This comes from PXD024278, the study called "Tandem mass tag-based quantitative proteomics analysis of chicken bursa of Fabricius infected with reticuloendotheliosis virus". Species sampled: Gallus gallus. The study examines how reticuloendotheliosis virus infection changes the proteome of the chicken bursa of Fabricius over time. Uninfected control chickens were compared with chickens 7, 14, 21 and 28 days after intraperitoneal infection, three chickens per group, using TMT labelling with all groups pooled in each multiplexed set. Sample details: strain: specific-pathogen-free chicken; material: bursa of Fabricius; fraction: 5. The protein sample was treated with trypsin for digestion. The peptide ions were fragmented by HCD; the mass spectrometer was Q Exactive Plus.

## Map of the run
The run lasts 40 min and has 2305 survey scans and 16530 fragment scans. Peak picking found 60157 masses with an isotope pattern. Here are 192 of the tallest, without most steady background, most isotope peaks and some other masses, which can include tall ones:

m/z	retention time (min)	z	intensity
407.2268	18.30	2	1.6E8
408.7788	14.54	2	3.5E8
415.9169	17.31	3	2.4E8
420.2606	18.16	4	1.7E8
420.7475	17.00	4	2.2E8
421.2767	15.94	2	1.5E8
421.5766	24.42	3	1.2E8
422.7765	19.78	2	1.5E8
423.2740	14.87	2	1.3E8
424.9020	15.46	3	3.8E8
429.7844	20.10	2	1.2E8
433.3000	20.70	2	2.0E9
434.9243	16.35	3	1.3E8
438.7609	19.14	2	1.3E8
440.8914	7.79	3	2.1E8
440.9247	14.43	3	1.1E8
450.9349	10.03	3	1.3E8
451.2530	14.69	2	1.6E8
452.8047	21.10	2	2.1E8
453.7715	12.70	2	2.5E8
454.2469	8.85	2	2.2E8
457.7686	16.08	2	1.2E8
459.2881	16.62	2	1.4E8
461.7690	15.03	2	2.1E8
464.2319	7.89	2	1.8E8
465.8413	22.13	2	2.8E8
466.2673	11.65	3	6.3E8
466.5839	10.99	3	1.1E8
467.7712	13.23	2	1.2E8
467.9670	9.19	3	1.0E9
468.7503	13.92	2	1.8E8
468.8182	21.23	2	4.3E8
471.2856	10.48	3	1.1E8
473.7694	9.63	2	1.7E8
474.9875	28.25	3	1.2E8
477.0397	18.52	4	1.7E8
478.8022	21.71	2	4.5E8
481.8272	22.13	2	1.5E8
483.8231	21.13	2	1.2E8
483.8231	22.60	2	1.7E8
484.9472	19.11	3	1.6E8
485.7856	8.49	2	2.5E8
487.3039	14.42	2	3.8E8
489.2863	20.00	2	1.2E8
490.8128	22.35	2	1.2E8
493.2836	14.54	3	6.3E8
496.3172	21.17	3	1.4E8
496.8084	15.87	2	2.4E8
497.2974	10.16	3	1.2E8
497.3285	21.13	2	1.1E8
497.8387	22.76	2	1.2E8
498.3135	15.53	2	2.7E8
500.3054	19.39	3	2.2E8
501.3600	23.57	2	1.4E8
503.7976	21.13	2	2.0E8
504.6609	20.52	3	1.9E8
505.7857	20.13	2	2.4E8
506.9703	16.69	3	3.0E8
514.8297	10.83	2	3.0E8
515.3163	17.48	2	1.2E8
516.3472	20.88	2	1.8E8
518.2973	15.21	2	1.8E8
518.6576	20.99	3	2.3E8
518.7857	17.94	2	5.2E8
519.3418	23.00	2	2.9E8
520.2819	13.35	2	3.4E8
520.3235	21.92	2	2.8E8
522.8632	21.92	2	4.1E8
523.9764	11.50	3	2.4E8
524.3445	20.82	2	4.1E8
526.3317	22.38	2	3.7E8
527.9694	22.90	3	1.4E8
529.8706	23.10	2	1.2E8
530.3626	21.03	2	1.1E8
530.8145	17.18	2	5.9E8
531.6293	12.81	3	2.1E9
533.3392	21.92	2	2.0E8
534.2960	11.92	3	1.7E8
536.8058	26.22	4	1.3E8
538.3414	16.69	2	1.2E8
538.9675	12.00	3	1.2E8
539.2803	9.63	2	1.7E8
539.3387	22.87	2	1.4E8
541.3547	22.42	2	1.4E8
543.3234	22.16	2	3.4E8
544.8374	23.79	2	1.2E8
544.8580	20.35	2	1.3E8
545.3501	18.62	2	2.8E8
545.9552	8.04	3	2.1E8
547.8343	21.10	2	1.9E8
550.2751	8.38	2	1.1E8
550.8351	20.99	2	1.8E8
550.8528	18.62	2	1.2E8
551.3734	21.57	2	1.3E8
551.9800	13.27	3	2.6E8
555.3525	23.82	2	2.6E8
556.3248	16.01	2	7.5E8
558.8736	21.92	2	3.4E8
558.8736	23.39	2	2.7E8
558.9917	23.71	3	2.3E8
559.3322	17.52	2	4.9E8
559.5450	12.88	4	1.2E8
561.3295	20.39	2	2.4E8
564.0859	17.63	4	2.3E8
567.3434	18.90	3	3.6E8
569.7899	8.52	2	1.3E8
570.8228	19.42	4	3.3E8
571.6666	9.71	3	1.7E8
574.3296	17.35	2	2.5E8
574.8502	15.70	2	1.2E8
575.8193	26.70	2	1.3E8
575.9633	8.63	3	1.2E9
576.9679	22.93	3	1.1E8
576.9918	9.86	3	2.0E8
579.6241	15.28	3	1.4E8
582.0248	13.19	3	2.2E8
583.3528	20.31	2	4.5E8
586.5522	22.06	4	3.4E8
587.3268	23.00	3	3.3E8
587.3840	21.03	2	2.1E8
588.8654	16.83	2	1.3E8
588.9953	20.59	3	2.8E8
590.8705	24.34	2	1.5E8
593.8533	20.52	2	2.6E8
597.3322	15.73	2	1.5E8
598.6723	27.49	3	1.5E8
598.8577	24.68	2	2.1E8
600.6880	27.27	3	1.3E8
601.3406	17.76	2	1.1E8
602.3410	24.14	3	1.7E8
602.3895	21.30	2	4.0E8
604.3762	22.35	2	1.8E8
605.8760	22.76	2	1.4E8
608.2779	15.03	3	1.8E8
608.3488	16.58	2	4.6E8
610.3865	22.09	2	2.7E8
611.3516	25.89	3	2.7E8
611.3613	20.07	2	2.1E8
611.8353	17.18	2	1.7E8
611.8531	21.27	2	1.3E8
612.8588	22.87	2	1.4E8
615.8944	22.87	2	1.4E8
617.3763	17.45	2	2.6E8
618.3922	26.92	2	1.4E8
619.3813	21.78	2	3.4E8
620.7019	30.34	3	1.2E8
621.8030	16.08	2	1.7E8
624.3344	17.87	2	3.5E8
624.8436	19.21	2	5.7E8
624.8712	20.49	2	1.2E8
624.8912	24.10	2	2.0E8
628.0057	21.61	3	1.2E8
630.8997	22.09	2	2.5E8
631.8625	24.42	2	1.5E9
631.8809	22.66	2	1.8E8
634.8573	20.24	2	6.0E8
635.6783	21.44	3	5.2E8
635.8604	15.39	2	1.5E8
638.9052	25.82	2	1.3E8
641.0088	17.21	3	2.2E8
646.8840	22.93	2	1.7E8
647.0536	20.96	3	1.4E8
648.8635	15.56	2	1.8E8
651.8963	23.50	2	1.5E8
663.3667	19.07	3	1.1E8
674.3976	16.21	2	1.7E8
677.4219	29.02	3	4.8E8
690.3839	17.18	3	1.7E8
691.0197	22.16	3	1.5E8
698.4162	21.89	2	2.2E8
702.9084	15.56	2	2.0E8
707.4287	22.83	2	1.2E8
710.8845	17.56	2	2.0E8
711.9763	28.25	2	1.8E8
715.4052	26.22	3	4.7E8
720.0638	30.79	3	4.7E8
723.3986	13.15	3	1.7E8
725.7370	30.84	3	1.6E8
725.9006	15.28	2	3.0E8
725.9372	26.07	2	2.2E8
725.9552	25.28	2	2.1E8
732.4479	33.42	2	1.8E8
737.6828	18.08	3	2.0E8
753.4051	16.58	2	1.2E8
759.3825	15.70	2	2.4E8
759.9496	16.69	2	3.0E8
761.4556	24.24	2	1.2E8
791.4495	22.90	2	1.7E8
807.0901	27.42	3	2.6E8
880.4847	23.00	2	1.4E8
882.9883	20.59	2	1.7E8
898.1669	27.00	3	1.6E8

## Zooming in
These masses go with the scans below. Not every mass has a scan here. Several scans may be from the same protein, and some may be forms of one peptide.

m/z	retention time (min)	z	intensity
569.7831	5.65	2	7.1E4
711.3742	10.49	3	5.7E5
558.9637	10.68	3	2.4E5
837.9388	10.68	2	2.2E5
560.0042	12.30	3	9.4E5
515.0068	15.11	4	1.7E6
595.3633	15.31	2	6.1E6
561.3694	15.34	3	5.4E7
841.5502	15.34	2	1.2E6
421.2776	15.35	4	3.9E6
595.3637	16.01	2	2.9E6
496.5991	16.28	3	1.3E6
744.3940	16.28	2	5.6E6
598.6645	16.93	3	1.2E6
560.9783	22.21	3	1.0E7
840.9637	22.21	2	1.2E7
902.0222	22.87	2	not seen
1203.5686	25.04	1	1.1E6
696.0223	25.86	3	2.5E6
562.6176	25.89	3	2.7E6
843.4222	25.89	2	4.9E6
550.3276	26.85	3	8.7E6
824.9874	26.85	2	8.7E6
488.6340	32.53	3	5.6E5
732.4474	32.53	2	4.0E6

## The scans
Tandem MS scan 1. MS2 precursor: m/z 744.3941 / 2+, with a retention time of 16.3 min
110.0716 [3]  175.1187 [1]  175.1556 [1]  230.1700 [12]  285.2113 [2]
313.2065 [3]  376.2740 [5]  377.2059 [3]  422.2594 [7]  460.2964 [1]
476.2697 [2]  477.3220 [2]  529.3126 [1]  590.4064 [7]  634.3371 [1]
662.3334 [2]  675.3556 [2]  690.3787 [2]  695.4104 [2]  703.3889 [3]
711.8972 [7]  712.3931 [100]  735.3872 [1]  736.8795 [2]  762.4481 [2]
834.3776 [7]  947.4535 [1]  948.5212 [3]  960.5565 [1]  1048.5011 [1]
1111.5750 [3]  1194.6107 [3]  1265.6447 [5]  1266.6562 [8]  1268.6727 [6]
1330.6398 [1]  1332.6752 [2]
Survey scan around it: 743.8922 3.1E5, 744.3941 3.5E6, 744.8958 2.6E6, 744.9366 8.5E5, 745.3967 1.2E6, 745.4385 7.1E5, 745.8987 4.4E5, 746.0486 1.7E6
Annotation: whole tag (230.1700), y1 (376.2740), b1 (377.2059), y2-NH3 (460.2964), b2-CH4SO (476.2697), y2 (477.3220), y3 (590.4064), b4-CH4SO (662.3334), precursor-CH4SO 2+ (712.3931), precursor-H2O 2+ (735.3872), y5 (762.4481), b6-CH4SO (834.3776), y7 (948.5212), y8 (1111.5750)
Peptide: (+229.16)-M(+15.99)YGEGDLTK(+229.16), probability 90%
From: ATP synthase peripheral stalk subunit F6, mitochondrial (ATP5J, A0A8V0Y237)

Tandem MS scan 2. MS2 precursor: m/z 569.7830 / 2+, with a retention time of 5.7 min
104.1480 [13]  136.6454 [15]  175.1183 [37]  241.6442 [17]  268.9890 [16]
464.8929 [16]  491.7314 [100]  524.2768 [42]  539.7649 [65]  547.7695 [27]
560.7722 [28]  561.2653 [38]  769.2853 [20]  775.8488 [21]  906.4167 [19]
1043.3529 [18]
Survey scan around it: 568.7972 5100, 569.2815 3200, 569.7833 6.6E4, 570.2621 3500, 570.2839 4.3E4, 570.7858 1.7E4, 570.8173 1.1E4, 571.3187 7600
Annotation: no assignments
Peptide: no reliable match

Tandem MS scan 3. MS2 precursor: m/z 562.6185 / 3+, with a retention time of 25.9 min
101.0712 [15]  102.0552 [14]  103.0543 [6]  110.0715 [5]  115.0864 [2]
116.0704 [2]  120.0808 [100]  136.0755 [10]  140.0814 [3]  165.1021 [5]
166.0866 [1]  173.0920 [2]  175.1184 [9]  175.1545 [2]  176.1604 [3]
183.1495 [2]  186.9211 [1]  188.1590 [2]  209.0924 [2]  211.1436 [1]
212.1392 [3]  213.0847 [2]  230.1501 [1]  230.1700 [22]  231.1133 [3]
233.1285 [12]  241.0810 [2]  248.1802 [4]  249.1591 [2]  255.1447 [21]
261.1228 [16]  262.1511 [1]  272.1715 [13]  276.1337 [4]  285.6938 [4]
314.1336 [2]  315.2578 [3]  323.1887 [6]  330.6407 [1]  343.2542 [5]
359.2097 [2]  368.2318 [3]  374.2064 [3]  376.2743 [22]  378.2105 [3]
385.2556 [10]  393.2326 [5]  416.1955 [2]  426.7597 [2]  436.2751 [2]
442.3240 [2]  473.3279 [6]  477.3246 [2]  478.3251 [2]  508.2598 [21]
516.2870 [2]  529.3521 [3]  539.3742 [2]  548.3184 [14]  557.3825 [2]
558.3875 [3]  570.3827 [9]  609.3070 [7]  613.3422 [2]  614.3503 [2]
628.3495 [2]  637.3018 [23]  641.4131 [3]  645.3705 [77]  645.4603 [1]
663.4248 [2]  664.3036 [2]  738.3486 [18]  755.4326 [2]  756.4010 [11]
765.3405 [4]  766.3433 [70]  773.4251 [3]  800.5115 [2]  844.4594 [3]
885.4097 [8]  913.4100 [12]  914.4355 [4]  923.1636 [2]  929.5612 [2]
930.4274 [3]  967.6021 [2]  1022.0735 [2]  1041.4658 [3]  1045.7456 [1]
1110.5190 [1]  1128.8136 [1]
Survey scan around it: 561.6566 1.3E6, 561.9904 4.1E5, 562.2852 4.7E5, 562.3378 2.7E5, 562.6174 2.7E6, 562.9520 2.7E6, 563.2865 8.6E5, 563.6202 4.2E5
Annotation: imm Q (101.0712), imm E (102.0552), imm F (120.0808), imm Y (136.0755), y1 (175.1184), int. LP-CO (183.1495), int. LP (211.1436), whole tag (230.1700), int. PY-CO (233.1285), y2-NH3 (255.1447), int. PY (261.1228), y2 (272.1715), int. FQ (276.1337), y5 2+ (323.1887), y3-NH3 (368.2318), int. PYL (374.2064), y3 (385.2556), b1 (393.2326), b2 (508.2598), y4 (548.3184), a3 (609.3070), y5-NH3 (628.3495), b3 (637.3018), y5 (645.3705), a4 (738.3486), y6-NH3 (756.4010), b4 (766.3433), y6 (773.4251), b5 (913.4100), b6 (1041.4658)
Peptide: (+229.16)-YDEEFQPYLPR, probability 99%
From: Exportin-2 (CSE1L, A0A8V0ZVB3)

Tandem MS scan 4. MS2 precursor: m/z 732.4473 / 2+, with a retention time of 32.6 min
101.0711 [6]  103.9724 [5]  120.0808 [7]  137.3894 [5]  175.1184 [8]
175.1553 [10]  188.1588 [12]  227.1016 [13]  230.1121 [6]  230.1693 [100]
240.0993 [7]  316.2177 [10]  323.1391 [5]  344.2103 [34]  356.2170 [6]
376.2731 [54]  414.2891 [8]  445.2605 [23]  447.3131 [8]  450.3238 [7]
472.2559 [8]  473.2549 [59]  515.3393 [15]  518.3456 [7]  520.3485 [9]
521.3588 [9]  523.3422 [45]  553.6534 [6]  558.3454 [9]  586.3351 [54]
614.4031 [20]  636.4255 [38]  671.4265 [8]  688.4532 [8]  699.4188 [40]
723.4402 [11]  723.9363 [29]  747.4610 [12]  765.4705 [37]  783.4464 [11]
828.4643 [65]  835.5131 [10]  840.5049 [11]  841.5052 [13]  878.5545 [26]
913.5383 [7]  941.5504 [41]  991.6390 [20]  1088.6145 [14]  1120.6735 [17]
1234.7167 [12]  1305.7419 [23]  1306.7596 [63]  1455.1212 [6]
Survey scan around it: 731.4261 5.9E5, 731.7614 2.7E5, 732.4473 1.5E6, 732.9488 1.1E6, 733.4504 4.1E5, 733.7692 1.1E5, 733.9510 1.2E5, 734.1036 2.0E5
Annotation: imm F (120.0808), whole tag (230.1693), a1 (316.2177), b1 (344.2103), int. ELL (356.2170), y1 (376.2731), a2 (445.2605), b2 (473.2549), y2 (523.3422), a3 (558.3454), b3 (586.3351), y3 (636.4255), a4 (671.4265), b4 (699.4188), precursor-H2O 2+ (723.4402), precursor-NH3 2+ (723.9363), y4-H2O (747.4610), y4 (765.4705), b5 (828.4643), y5 (878.5545), b6 (941.5504), y6 (991.6390), b7 (1088.6145), y7 (1120.6735)
Peptide: (+229.16)-NELLEIFK(+229.16), probability 99%
From: Large subunit GTPase 1 homolog (LSG1, Q5ZJD3)

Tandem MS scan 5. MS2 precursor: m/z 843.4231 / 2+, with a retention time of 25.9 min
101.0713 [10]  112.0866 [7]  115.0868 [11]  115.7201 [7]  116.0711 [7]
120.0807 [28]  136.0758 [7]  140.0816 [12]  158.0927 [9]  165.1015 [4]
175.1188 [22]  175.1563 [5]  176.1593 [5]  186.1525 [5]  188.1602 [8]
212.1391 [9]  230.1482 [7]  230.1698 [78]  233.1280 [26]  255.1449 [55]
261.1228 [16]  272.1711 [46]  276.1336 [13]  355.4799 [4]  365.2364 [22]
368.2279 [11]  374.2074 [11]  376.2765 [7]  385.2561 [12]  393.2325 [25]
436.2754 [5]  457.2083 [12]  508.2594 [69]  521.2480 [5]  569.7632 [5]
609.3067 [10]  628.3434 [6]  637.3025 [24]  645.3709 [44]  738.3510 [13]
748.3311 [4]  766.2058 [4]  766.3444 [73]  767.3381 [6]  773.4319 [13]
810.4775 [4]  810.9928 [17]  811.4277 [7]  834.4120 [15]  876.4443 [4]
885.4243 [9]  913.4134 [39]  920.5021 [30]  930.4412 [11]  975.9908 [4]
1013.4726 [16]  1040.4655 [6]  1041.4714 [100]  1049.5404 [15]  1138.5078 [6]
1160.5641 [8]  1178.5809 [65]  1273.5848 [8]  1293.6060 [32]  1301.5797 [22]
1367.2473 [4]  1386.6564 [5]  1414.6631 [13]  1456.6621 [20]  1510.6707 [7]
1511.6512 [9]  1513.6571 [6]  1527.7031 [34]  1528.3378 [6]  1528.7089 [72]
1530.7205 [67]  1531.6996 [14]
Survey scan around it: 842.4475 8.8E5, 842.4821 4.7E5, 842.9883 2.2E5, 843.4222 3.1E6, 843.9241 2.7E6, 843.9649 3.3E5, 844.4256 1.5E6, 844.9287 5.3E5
Same neutral mass as scan 3, in a different charge state and at about the same time. Shared peaks include scan 3's b4, b5, b6, y1, y2, y3, y5 and y6.
Annotation: imm Q (101.0713), imm R-NH3 (112.0866), imm F (120.0807), imm Y (136.0758), y1-NH3 (158.0927), y1 (175.1188), whole tag (230.1698), int. PY-CO (233.1280), y2-NH3 (255.1449), int. PY (261.1228), y2 (272.1711), int. FQ (276.1336), a1 (365.2364), y3-NH3 (368.2279), int. PYL (374.2074), y3 (385.2561), b1 (393.2325), b2 (508.2594), a3 (609.3067), y5-NH3 (628.3434), b3 (637.3025), y5 (645.3709), a4 (738.3510), b4-H2O (748.3311), b4 (766.3444), y6 (773.4319), precursor-H2O 2+ (834.4120), b5 (913.4134), y7 (920.5021), a6 (1013.4726), b6 (1041.4714), y8 (1049.5404), y9-H2O (1160.5641), y9 (1178.5809), a8 (1273.5848), y10 (1293.6060), b8 (1301.5797), b9 (1414.6631)
Peptide: (+229.16)-YDEEFQPYLPR, probability 99%
From: Exportin-2 (CSE1L, A0A8V0ZVB3)

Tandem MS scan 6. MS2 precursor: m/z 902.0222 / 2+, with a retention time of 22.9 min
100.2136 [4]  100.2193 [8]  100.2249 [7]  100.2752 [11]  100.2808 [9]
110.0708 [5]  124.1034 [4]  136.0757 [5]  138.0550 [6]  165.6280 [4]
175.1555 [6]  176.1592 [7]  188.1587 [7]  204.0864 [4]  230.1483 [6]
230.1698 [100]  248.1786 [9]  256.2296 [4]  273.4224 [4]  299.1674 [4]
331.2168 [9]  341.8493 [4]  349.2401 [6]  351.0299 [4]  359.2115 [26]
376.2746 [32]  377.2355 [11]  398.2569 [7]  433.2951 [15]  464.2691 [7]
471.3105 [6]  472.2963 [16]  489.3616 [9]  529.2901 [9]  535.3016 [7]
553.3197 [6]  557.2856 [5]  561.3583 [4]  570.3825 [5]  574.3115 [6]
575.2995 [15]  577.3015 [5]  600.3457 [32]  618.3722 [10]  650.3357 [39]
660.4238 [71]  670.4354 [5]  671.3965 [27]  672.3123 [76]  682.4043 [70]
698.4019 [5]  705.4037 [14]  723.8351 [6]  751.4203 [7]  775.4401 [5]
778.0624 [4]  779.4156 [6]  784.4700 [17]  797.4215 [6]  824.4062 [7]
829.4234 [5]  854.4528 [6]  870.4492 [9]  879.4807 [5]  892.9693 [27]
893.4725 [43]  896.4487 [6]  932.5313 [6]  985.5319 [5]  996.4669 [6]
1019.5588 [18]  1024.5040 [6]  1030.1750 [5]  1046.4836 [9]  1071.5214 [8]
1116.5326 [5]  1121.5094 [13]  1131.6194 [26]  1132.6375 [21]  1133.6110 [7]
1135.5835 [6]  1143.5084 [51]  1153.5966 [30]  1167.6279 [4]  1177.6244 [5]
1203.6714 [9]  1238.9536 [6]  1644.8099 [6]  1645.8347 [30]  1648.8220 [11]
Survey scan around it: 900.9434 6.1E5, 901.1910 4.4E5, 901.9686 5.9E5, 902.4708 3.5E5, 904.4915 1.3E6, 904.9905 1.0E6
Annotation: whole tag (230.1698), a1 (331.2168), b1 (359.2115), y1 (376.2746), y2 (433.2951), b2 (472.2963), y3 (561.3583), b3 (600.3457), y4 (618.3722), b4 (671.3965), y5 (705.4037), b5 (784.4700), y7 (932.5313), b7 (985.5319), y8 (1019.5588), y9 (1132.6375), b9-H2O (1167.6279), y10 (1203.6714)
Peptide: (+229.16)-EIQAISNLSGQGK(+229.16), probability 99%
From: Protein BANP (BANP, A0A8V0Y3J7)

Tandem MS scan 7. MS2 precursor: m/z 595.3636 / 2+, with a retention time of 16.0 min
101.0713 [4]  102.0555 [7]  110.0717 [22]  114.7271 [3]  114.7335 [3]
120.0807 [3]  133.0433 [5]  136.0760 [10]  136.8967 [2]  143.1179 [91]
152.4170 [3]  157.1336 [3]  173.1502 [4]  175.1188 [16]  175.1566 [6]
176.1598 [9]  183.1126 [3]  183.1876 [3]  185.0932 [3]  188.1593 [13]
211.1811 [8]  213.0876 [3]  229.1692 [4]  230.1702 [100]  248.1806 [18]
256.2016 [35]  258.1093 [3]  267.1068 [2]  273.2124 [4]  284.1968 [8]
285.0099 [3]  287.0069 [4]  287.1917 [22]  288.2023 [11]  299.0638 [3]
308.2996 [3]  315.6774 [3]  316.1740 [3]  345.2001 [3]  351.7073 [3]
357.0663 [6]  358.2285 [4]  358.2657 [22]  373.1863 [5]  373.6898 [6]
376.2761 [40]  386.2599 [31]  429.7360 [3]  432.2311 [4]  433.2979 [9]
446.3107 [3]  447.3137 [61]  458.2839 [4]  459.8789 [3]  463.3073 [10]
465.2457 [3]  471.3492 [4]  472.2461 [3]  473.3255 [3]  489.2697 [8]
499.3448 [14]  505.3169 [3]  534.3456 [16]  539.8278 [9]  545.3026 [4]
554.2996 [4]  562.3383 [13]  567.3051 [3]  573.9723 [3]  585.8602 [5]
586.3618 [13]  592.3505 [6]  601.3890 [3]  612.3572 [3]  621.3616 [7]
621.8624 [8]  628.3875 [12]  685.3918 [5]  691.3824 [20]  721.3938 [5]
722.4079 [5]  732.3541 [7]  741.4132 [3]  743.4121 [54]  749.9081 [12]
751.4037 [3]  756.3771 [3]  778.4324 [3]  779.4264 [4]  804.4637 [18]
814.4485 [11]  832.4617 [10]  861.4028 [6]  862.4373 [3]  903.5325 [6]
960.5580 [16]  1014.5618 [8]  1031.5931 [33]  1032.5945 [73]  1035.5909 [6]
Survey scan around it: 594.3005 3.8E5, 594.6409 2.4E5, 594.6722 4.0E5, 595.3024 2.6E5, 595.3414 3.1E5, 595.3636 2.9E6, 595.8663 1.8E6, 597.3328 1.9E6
Annotation: imm E (102.0555), whole tag (230.1702), b1 (287.1917), a2 (358.2657), y1 (376.2761), b2 (386.2599), y2 (447.3137), a3 (471.3492), b3 (499.3448), y3 (562.3383), precursor-H2O 2+ (586.3618), b4 (628.3875), y4 (691.3824), b5 (743.4121), y5 (804.4637), b6 (814.4485), y6 (903.5325)
Peptide: (+229.16)-GVIEN(+0.98)AK(+229.16), probability 99%
From: MICOS complex subunit MIC60 (IMMT, A0A8V0Z4N2)

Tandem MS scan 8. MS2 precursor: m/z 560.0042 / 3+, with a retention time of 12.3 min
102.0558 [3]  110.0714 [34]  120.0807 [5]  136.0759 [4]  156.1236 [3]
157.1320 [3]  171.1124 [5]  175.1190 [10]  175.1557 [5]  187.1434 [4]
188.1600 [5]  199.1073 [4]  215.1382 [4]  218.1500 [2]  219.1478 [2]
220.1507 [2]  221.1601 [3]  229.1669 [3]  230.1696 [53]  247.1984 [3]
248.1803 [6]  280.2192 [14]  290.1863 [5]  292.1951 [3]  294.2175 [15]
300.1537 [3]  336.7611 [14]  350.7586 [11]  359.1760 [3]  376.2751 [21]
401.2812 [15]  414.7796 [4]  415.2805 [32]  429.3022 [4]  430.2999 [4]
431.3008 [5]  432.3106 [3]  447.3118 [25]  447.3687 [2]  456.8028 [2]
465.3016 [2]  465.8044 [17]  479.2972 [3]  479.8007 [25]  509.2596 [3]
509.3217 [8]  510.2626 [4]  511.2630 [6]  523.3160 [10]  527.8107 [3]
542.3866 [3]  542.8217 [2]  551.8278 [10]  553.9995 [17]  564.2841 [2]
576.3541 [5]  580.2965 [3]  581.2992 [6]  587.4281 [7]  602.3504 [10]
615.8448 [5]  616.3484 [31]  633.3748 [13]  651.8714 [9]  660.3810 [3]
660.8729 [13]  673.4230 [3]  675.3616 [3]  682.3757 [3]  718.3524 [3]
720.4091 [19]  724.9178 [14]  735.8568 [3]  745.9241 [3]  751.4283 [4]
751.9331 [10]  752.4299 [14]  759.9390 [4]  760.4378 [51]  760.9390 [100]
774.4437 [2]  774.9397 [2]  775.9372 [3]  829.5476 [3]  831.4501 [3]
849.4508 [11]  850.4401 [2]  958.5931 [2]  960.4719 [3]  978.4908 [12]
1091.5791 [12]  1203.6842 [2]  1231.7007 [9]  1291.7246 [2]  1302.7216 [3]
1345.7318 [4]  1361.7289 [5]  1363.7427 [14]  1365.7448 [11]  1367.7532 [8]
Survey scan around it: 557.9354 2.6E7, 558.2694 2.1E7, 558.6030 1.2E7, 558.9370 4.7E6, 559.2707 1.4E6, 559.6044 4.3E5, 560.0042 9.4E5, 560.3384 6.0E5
Annotation: imm E (102.0558), whole tag (230.1696), b1 2+ (294.2175), b2 2+ (350.7586), y1 (376.2751), b3 2+ (415.2805), y2-H2O (429.3022), y2 (447.3118), b4 2+ (479.8007), b5 2+ (523.3160), b6-H2O 2+ (542.8217), b6 2+ (551.8278), precursor-H2O 3+ (553.9995), y3 (576.3541), b1 (587.4281), b7 2+ (616.3484), y4 (633.3748), b8 2+ (651.8714), y5 (720.4091), b3 (829.5476), y6 (849.4508), b4 (958.5931), y7-H2O (960.4719), y7 (978.4908), y8 (1091.5791), b7 (1231.7007), b8 (1302.7216)
Peptide: (+229.16)-K(+229.16)IEESGEAK(+229.16), probability 99%
From: Protein flightless-1 homolog (RCJMB04_5c11, Q5ZLR0)

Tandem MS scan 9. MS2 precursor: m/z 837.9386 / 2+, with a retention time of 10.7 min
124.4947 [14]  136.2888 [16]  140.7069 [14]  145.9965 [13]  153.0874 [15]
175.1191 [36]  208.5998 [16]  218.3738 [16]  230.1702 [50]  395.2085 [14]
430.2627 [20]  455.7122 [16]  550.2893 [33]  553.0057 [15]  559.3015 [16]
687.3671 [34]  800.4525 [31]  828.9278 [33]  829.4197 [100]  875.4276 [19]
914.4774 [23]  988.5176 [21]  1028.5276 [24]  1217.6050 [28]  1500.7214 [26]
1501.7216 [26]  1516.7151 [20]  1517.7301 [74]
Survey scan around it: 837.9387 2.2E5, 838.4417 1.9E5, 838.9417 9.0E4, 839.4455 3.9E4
Annotation: y1 (175.1191), whole tag (230.1702), a2 (430.2627), b3 (559.3015), b4 (687.3671), b5 (800.4525), precursor-H2O 2+ (828.9278), precursor-NH3 2+ (829.4197), y8 (875.4276), b6 (914.4774), y9 (988.5176), b7 (1028.5276), y11 (1217.6050)
Peptide: (+229.16)-NNTQINNASNISR, probability 90%
From: Senataxin (SETX, A0A8V1AFJ7)

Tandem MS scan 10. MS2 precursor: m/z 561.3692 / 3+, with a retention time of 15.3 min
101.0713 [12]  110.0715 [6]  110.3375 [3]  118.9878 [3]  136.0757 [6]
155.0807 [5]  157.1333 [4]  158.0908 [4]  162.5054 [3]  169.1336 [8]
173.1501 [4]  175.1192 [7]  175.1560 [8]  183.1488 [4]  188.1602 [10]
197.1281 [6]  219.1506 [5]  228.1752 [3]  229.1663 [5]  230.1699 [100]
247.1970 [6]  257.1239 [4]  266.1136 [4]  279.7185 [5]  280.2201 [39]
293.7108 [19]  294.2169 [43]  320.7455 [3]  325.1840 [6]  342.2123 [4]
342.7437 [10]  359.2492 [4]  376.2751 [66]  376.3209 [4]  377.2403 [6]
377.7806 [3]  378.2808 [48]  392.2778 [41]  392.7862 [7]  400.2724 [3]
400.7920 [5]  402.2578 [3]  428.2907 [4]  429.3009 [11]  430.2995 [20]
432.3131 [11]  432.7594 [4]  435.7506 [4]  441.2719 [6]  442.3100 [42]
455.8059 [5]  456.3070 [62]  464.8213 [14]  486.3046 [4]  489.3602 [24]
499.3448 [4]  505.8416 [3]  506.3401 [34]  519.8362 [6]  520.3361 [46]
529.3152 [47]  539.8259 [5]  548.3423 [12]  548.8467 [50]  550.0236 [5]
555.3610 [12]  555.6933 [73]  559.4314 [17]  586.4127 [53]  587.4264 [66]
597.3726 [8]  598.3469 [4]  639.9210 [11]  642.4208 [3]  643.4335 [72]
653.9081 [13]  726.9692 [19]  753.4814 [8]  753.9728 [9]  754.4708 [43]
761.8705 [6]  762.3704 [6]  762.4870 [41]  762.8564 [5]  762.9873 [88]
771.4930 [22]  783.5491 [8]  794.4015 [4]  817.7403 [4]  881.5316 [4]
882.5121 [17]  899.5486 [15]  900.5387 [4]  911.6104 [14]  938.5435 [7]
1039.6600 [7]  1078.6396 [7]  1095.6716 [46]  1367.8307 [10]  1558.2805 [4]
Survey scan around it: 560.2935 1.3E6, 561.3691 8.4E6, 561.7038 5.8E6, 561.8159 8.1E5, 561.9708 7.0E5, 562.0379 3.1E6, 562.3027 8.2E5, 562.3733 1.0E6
Annotation: imm Q (101.0713), int. GP (155.0807), int. PV-CO (169.1336), int. PV (197.1281), whole tag (230.1699), int. QQ (257.1239), y3 2+ (293.7108), b1 2+ (294.2169), int. PVQ (325.1840), b2 2+ (342.7437), y1-NH3 (359.2492), y1 (376.2751), b3 2+ (392.2778), b4 2+ (456.3070), y2 (489.3602), b5 2+ (520.3361), y8-NH3 2+ (539.8259), y8 2+ (548.3423), b6 2+ (548.8467), precursor-H2O 3+ (555.3610), precursor-NH3 3+ (555.6933), a1 (559.4314), y3 (586.4127), b1 (587.4264), b7 2+ (597.3726), y4 (643.4335), b8 2+ (653.9081), y5-NH3 (754.4708), y5 (771.4930), b3 (783.5491), y6 (899.5486), b4 (911.6104), b5 (1039.6600), y8-NH3 (1078.6396), y8 (1095.6716)
Peptide: (+229.16)-K(+229.16)PVQQGPLK(+229.16), probability 99%
From: MICOS complex subunit MIC60 (IMMT, A0A8V0Z4N2)

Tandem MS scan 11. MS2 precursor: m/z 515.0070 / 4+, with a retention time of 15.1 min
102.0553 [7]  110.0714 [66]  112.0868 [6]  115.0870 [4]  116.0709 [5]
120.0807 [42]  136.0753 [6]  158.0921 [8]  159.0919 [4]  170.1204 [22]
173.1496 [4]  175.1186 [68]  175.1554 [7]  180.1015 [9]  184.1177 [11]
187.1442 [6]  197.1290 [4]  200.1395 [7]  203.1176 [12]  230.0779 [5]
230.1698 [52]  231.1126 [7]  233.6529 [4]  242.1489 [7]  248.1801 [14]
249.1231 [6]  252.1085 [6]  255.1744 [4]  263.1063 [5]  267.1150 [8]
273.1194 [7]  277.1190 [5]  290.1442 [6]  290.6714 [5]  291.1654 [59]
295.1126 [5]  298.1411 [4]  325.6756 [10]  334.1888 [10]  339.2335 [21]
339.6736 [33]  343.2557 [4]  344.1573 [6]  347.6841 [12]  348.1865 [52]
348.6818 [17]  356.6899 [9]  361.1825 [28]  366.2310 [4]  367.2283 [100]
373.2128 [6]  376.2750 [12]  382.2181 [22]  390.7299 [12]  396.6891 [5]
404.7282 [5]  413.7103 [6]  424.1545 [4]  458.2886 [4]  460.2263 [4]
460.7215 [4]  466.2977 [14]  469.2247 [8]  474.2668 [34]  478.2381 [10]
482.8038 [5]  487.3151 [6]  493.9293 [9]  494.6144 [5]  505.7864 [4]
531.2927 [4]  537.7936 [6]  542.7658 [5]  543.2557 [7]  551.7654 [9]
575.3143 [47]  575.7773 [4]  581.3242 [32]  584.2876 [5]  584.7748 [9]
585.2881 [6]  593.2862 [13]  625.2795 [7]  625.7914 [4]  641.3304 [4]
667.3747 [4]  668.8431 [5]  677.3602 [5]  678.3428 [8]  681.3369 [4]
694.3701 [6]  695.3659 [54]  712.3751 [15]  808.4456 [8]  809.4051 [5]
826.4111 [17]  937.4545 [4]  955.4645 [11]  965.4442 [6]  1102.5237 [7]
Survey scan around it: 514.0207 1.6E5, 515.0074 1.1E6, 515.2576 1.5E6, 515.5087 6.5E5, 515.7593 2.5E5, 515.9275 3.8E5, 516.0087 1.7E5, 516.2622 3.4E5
Annotation: imm E (102.0553), imm H (110.0714), imm R-NH3 (112.0868), imm F (120.0807), y1-NH3 (158.0921), y1 (175.1186), b1 2+ (184.1177), int. DN (230.0779), whole tag (230.1698), b2 2+ (233.6529), int. FE-CO (249.1231), int. NH (252.1085), int. M(+15.99)F-CO (267.1150), y2-NH3 (273.1194), int. FE (277.1190), y2 (290.1442), b3 2+ (291.1654), int. M(+15.99)F (295.1126), a1 (339.2335), b4-NH3 2+ (339.6736), y3-NH3 (344.1573), y6-H2O 2+ (347.6841), b4 2+ (348.1865), y6 2+ (356.6899), y3 (361.1825), b1 (367.2283), b5 2+ (404.7282), y7 2+ (413.7103), int. M(+15.99)FE (424.1545), b2 (466.2977), y8-H2O 2+ (469.2247), y4 (474.2668), y9-NH3 2+ (543.2557), y9 2+ (551.7654), y5 (575.3143), b3 (581.3242), y10-CH4SO 2+ (593.2862), y10 2+ (625.2795), a4 (667.3747), b4-H2O (677.3602), b4-NH3 (678.3428), b4 (695.3659), y6 (712.3751), b5 (808.4456), y7 (826.4111), y8-H2O (937.4545), y8 (955.4645), y9 (1102.5237)
Peptide: (+229.16)-HVDNIM(+15.99)FENHTIADR, probability 99%
From: Nuclear protein localization protein 4 homolog (NPLOC4, A0A8V1ADC7)

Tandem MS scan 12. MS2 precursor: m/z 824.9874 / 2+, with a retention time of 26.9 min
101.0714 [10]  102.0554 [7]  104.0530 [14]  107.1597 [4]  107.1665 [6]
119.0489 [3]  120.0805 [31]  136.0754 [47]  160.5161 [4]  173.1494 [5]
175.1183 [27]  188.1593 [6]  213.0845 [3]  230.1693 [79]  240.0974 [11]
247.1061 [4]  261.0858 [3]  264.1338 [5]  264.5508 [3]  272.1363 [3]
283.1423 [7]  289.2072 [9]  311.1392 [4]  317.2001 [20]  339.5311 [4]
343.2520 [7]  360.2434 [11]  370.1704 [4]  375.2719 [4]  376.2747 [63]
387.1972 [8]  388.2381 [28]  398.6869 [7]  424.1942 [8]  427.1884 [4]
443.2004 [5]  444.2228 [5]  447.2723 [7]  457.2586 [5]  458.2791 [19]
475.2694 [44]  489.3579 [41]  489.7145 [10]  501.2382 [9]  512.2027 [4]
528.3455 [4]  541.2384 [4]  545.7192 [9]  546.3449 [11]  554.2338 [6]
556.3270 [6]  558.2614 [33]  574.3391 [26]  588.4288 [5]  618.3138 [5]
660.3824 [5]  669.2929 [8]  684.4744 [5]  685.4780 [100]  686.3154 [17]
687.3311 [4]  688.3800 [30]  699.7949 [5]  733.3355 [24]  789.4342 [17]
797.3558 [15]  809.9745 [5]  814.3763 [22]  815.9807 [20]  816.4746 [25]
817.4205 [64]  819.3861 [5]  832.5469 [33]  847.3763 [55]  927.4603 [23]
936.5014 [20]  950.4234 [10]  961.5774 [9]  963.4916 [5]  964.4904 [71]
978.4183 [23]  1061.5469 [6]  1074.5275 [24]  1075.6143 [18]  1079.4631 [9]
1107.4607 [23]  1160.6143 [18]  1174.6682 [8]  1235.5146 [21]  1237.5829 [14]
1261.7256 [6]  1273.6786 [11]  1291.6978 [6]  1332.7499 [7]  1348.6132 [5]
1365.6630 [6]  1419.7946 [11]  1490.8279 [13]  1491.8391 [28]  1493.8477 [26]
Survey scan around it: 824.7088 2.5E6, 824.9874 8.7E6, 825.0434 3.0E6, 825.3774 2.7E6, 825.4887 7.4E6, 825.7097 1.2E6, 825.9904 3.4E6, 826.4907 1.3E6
Annotation: imm E (102.0554), imm F (120.0805), whole tag (230.1693), a1 (289.2072), b1 (317.2001), a2 (360.2434), y1 (376.2747), b2 (388.2381), a3 (447.2723), b3-H2O (457.2586), b3 (475.2694), y2 (489.3579), a4 (546.3449), b4-H2O (556.3270), b4 (574.3391), y3 (588.4288), a5 (660.3824), y4 (685.4780), b5 (688.3800), precursor-H2O 2+ (815.9807), precursor-NH3 2+ (816.4746), b6 (817.4205), y5 (832.5469), a7 (936.5014), y6 (961.5774), b7 (964.4904), b8 (1061.5469), y7 (1075.6143), b9 (1160.6143), y9 (1261.7256), b10 (1273.6786), y10 (1332.7499)
Peptide: (+229.16)-SASVNEFPVLK(+229.16), probability 99%
From: Exportin-2 (CSE1L, A0A8V0ZVB3)

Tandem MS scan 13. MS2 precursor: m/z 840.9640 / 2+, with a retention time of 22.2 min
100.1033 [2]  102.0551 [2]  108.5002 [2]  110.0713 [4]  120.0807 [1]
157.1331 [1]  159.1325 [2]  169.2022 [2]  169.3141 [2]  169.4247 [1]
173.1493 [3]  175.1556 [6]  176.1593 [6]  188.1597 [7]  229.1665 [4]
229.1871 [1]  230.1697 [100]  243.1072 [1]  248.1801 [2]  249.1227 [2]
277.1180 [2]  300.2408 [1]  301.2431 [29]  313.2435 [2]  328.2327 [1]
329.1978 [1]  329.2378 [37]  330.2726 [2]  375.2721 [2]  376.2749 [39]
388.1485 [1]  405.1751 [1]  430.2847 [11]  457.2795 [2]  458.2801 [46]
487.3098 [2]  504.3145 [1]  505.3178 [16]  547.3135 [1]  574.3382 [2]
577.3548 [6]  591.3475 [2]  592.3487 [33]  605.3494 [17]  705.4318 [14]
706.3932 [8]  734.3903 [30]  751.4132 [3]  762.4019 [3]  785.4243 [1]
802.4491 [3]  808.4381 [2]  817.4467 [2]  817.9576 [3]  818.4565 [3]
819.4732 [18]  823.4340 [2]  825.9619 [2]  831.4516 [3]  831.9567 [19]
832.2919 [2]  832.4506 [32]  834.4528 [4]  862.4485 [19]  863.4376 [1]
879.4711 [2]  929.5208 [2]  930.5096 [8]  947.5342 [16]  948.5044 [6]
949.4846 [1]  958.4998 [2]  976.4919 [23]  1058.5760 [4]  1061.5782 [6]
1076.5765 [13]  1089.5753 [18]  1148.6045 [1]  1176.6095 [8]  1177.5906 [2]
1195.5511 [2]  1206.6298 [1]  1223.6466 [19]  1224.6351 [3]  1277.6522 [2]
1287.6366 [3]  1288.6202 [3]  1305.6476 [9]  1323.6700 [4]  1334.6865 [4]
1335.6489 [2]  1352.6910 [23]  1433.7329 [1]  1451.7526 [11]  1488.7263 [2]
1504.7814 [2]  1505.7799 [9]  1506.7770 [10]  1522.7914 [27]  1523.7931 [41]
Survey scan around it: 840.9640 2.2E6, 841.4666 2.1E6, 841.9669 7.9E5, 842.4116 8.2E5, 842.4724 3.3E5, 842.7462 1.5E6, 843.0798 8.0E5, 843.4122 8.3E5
Annotation: imm E (102.0551), imm F (120.0807), whole tag (230.1697), int. QN (243.1072), int. EF-CO (249.1227), int. EF (277.1180), a1 (301.2431), b1 (329.2378), y1 (376.2749), int. FEQ (405.1751), a2 (430.2847), b2 (458.2801), y2-H2O (487.3098), y2 (505.3178), y3-H2O (574.3382), a3 (577.3548), y3 (592.3487), b3 (605.3494), y4 (705.4318), a4 (706.3932), b4 (734.3903), y5-NH3 (802.4491), y5 (819.4732), precursor-H2O 2+ (831.9567), precursor-NH3 2+ (832.4506), a5 (834.4528), b5 (862.4485), y6-H2O (929.5208), y6-NH3 (930.5096), y6 (947.5342), b6 (976.4919), a7 (1061.5782), y7 (1076.5765), b7 (1089.5753), a8 (1148.6045), b8 (1176.6095), y8 (1223.6466), a9 (1277.6522), b9-H2O (1287.6366), b9-NH3 (1288.6202), b9 (1305.6476), y9-H2O (1334.6865), y9-NH3 (1335.6489), y9 (1352.6910)
Peptide: (+229.16)-VEFEQNLSEK(+229.16), probability 99%
From: MICOS complex subunit MIC60 (IMMT, A0A8V0Z4N2)

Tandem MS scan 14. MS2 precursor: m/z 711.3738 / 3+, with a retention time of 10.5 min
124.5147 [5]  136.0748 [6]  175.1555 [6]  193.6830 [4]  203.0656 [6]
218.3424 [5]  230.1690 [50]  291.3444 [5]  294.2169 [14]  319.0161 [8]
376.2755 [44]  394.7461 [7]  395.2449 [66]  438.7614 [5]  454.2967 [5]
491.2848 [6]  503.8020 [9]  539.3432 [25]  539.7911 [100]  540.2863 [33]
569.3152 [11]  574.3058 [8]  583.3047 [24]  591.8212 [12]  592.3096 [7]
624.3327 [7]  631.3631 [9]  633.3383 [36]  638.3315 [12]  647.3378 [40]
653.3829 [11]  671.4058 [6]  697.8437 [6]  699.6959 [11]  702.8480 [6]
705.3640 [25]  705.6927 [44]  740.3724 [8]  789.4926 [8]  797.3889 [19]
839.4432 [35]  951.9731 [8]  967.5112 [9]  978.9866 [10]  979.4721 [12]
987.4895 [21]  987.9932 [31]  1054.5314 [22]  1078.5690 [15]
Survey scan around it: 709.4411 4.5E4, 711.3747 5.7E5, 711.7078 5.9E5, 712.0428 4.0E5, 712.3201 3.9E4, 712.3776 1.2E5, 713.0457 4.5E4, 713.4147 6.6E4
Annotation: imm Y (136.0748), int. SD (203.0656), whole tag (230.1690), b1 2+ (294.2169), y1 (376.2755), b3 2+ (395.2449), b4 2+ (438.7614), y2 (539.3432), b6 2+ (539.7911), b7-H2O 2+ (574.3058), b7 2+ (583.3047), b8-H2O 2+ (638.3315), b8 2+ (647.3378), y3 (653.3829), b9-H2O 2+ (702.8480), precursor-H2O 3+ (705.3640), precursor-NH3 3+ (705.6927), b10 2+ (740.3724), b3 (789.4926), b11 2+ (797.3889), y5 (839.4432), y6 (967.5112), y7 (1054.5314), b6 (1078.5690)
Peptide: (+229.16)-K(+229.16)SDSSDSQEGNYK(+229.16), probability 99%
From: MOX-2 protein (Q90YH7)

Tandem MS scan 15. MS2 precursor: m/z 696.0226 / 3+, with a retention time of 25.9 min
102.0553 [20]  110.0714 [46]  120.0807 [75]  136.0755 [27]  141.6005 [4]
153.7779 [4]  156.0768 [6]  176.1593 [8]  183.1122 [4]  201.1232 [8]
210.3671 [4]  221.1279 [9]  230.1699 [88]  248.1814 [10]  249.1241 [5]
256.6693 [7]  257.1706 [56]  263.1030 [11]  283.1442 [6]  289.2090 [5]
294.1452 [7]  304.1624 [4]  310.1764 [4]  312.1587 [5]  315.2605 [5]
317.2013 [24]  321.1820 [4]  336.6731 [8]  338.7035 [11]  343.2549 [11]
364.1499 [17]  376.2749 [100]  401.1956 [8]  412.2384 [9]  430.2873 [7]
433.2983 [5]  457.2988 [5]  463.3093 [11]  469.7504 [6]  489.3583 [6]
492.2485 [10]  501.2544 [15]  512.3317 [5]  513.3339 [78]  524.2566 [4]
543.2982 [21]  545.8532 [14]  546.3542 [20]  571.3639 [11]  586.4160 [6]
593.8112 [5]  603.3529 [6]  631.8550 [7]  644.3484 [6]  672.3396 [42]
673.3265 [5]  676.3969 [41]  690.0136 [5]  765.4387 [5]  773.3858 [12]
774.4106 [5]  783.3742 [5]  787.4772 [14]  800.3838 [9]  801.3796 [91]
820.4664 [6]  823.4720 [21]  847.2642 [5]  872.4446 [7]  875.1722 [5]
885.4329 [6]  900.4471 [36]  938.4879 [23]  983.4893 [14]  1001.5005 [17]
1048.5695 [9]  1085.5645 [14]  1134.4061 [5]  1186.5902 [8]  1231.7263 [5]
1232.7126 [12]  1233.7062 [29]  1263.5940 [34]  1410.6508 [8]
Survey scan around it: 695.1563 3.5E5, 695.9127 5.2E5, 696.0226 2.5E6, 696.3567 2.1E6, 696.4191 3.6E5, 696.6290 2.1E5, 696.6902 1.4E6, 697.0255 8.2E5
Annotation: imm E (102.0553), imm H (110.0714), imm F (120.0807), imm Y (136.0755), int. VT-H2O (183.1122), int. VT (201.1232), int. TF-CO (221.1279), whole tag (230.1699), int. TF (249.1241), y2 2+ (257.1706), int. FD (263.1030), a1 (289.2090), b1 (317.2013), y3 2+ (338.7035), int. TFD (364.1499), y1 (376.2749), y4 2+ (412.2384), y5 2+ (469.7504), y2 (513.3339), b3 (543.2982), y7 2+ (593.8112), a4 (644.3484), b4 (672.3396), y3 (676.3969), precursor-H2O 3+ (690.0136), a5 (773.3858), b5-H2O (783.3742), b5 (801.3796), y4 (823.4720), y12 2+ (885.4329), b6 (900.4471), y5 (938.4879), b7-H2O (983.4893), b7 (1001.5005), y6 (1085.5645), y7 (1186.5902), b9 (1263.5940), b10 (1410.6508)
Peptide: (+229.16)-SPEEEVTFDFYHK(+229.16), probability 99%
From: E3 ubiquitin-protein ligase (UBR1, A0A8V0ZM17)

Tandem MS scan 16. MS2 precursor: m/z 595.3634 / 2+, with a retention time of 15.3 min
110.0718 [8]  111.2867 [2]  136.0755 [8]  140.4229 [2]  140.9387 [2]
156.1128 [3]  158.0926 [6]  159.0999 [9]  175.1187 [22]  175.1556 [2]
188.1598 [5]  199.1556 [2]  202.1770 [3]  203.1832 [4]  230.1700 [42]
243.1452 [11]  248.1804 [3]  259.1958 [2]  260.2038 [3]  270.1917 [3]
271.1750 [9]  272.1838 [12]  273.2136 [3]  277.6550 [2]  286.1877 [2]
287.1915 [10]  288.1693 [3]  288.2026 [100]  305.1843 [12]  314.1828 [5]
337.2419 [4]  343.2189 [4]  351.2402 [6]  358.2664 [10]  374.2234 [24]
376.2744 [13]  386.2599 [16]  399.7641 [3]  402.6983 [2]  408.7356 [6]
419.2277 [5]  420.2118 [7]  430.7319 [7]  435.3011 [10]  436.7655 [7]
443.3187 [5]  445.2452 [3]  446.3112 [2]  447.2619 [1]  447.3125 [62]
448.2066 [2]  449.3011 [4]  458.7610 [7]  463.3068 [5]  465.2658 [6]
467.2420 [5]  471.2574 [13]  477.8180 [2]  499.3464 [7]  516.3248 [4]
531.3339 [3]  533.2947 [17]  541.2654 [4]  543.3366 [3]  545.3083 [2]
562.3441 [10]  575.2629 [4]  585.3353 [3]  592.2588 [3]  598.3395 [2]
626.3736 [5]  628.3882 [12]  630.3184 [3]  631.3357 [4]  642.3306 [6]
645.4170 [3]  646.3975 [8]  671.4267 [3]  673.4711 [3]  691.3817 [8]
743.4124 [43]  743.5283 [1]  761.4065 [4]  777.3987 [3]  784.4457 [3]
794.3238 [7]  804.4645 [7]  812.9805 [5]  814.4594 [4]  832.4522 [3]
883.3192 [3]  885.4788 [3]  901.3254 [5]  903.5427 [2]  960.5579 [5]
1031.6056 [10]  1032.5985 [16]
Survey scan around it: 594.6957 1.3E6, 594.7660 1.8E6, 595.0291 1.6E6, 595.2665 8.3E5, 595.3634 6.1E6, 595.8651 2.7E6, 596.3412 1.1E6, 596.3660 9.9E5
Same precursor as scan 7. Recurring here: scan 7's b5, b6, y1, y2, y3, y4, y5 and y6.
Annotation: whole tag (230.1700), a1 (259.1958), b1 (287.1915), a2 (358.2664), y1 (376.2744), b2 (386.2599), y2 (447.3125), b3 (499.3464), y3-NH3 (545.3083), y3 (562.3441), b4 (628.3882), y4 (691.3817), b5 (743.4124), y5 (804.4645), b6 (814.4594), y6 (903.5427)
Peptide: (+229.16)-GVIEN(+0.98)AK(+229.16), probability 99%
From: MICOS complex subunit MIC60 (IMMT, A0A8V0Z4N2)

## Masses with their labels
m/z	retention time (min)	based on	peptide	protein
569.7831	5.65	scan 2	unknown	-
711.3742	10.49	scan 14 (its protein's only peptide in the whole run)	(+229.16)-K(+229.16)SDSSDSQEGNYK(+229.16)	MOX-2 protein (Q90YH7) (rests on one peptide)
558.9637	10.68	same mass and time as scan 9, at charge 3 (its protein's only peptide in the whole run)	(+229.16)-NNTQINNASNISR	SETX (rests on one peptide)
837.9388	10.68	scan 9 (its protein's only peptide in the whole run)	(+229.16)-NNTQINNASNISR	SETX (rests on one peptide)
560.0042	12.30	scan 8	(+229.16)-K(+229.16)IEESGEAK(+229.16)	Protein flightless-1 homolog (Q5ZLR0)
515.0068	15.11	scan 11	(+229.16)-HVDNIM(+15.99)FENHTIADR	NPLOC4
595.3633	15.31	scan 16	(+229.16)-GVIEN(+0.98)AK(+229.16)	IMMT
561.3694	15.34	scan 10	(+229.16)-K(+229.16)PVQQGPLK(+229.16)	IMMT
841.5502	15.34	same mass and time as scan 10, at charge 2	(+229.16)-K(+229.16)PVQQGPLK(+229.16)	IMMT
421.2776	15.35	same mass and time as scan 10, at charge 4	(+229.16)-K(+229.16)PVQQGPLK(+229.16)	IMMT
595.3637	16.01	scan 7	(+229.16)-GVIEN(+0.98)AK(+229.16)	IMMT
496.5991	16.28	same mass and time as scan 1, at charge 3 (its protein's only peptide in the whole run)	(+229.16)-M(+15.99)YGEGDLTK(+229.16)	ATP5J (rests on one peptide)
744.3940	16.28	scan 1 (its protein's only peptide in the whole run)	(+229.16)-M(+15.99)YGEGDLTK(+229.16)	ATP5J (rests on one peptide)
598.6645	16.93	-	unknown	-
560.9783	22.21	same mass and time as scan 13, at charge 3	(+229.16)-VEFEQNLSEK(+229.16)	IMMT
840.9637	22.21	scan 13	(+229.16)-VEFEQNLSEK(+229.16)	IMMT
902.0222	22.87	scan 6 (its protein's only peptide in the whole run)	(+229.16)-EIQAISNLSGQGK(+229.16)	BANP (rests on one peptide)
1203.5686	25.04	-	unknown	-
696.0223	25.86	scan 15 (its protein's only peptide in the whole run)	(+229.16)-SPEEEVTFDFYHK(+229.16)	UBR1 (rests on one peptide)
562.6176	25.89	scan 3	(+229.16)-YDEEFQPYLPR	CSE1L
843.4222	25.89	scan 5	(+229.16)-YDEEFQPYLPR	CSE1L
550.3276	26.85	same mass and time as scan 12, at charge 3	(+229.16)-SASVNEFPVLK(+229.16)	CSE1L
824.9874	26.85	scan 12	(+229.16)-SASVNEFPVLK(+229.16)	CSE1L
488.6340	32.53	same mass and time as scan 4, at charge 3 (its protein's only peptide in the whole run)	(+229.16)-NELLEIFK(+229.16)	LSG1 (rests on one peptide)
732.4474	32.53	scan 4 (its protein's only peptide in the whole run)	(+229.16)-NELLEIFK(+229.16)	LSG1 (rests on one peptide)

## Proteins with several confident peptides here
- Scans 3, 5 and 12: 2 peptides of Exportin-2 (CSE1L, A0A8V0ZVB3). These scans cover residues 299-309 and 488-498 of its 988 residues.
- Scans 7, 10, 13 and 16: 3 peptides of MICOS complex subunit MIC60 (IMMT, A0A8V0Z4N2). These scans cover residues 103-111, 294-300 and 494-503 of its 742 residues.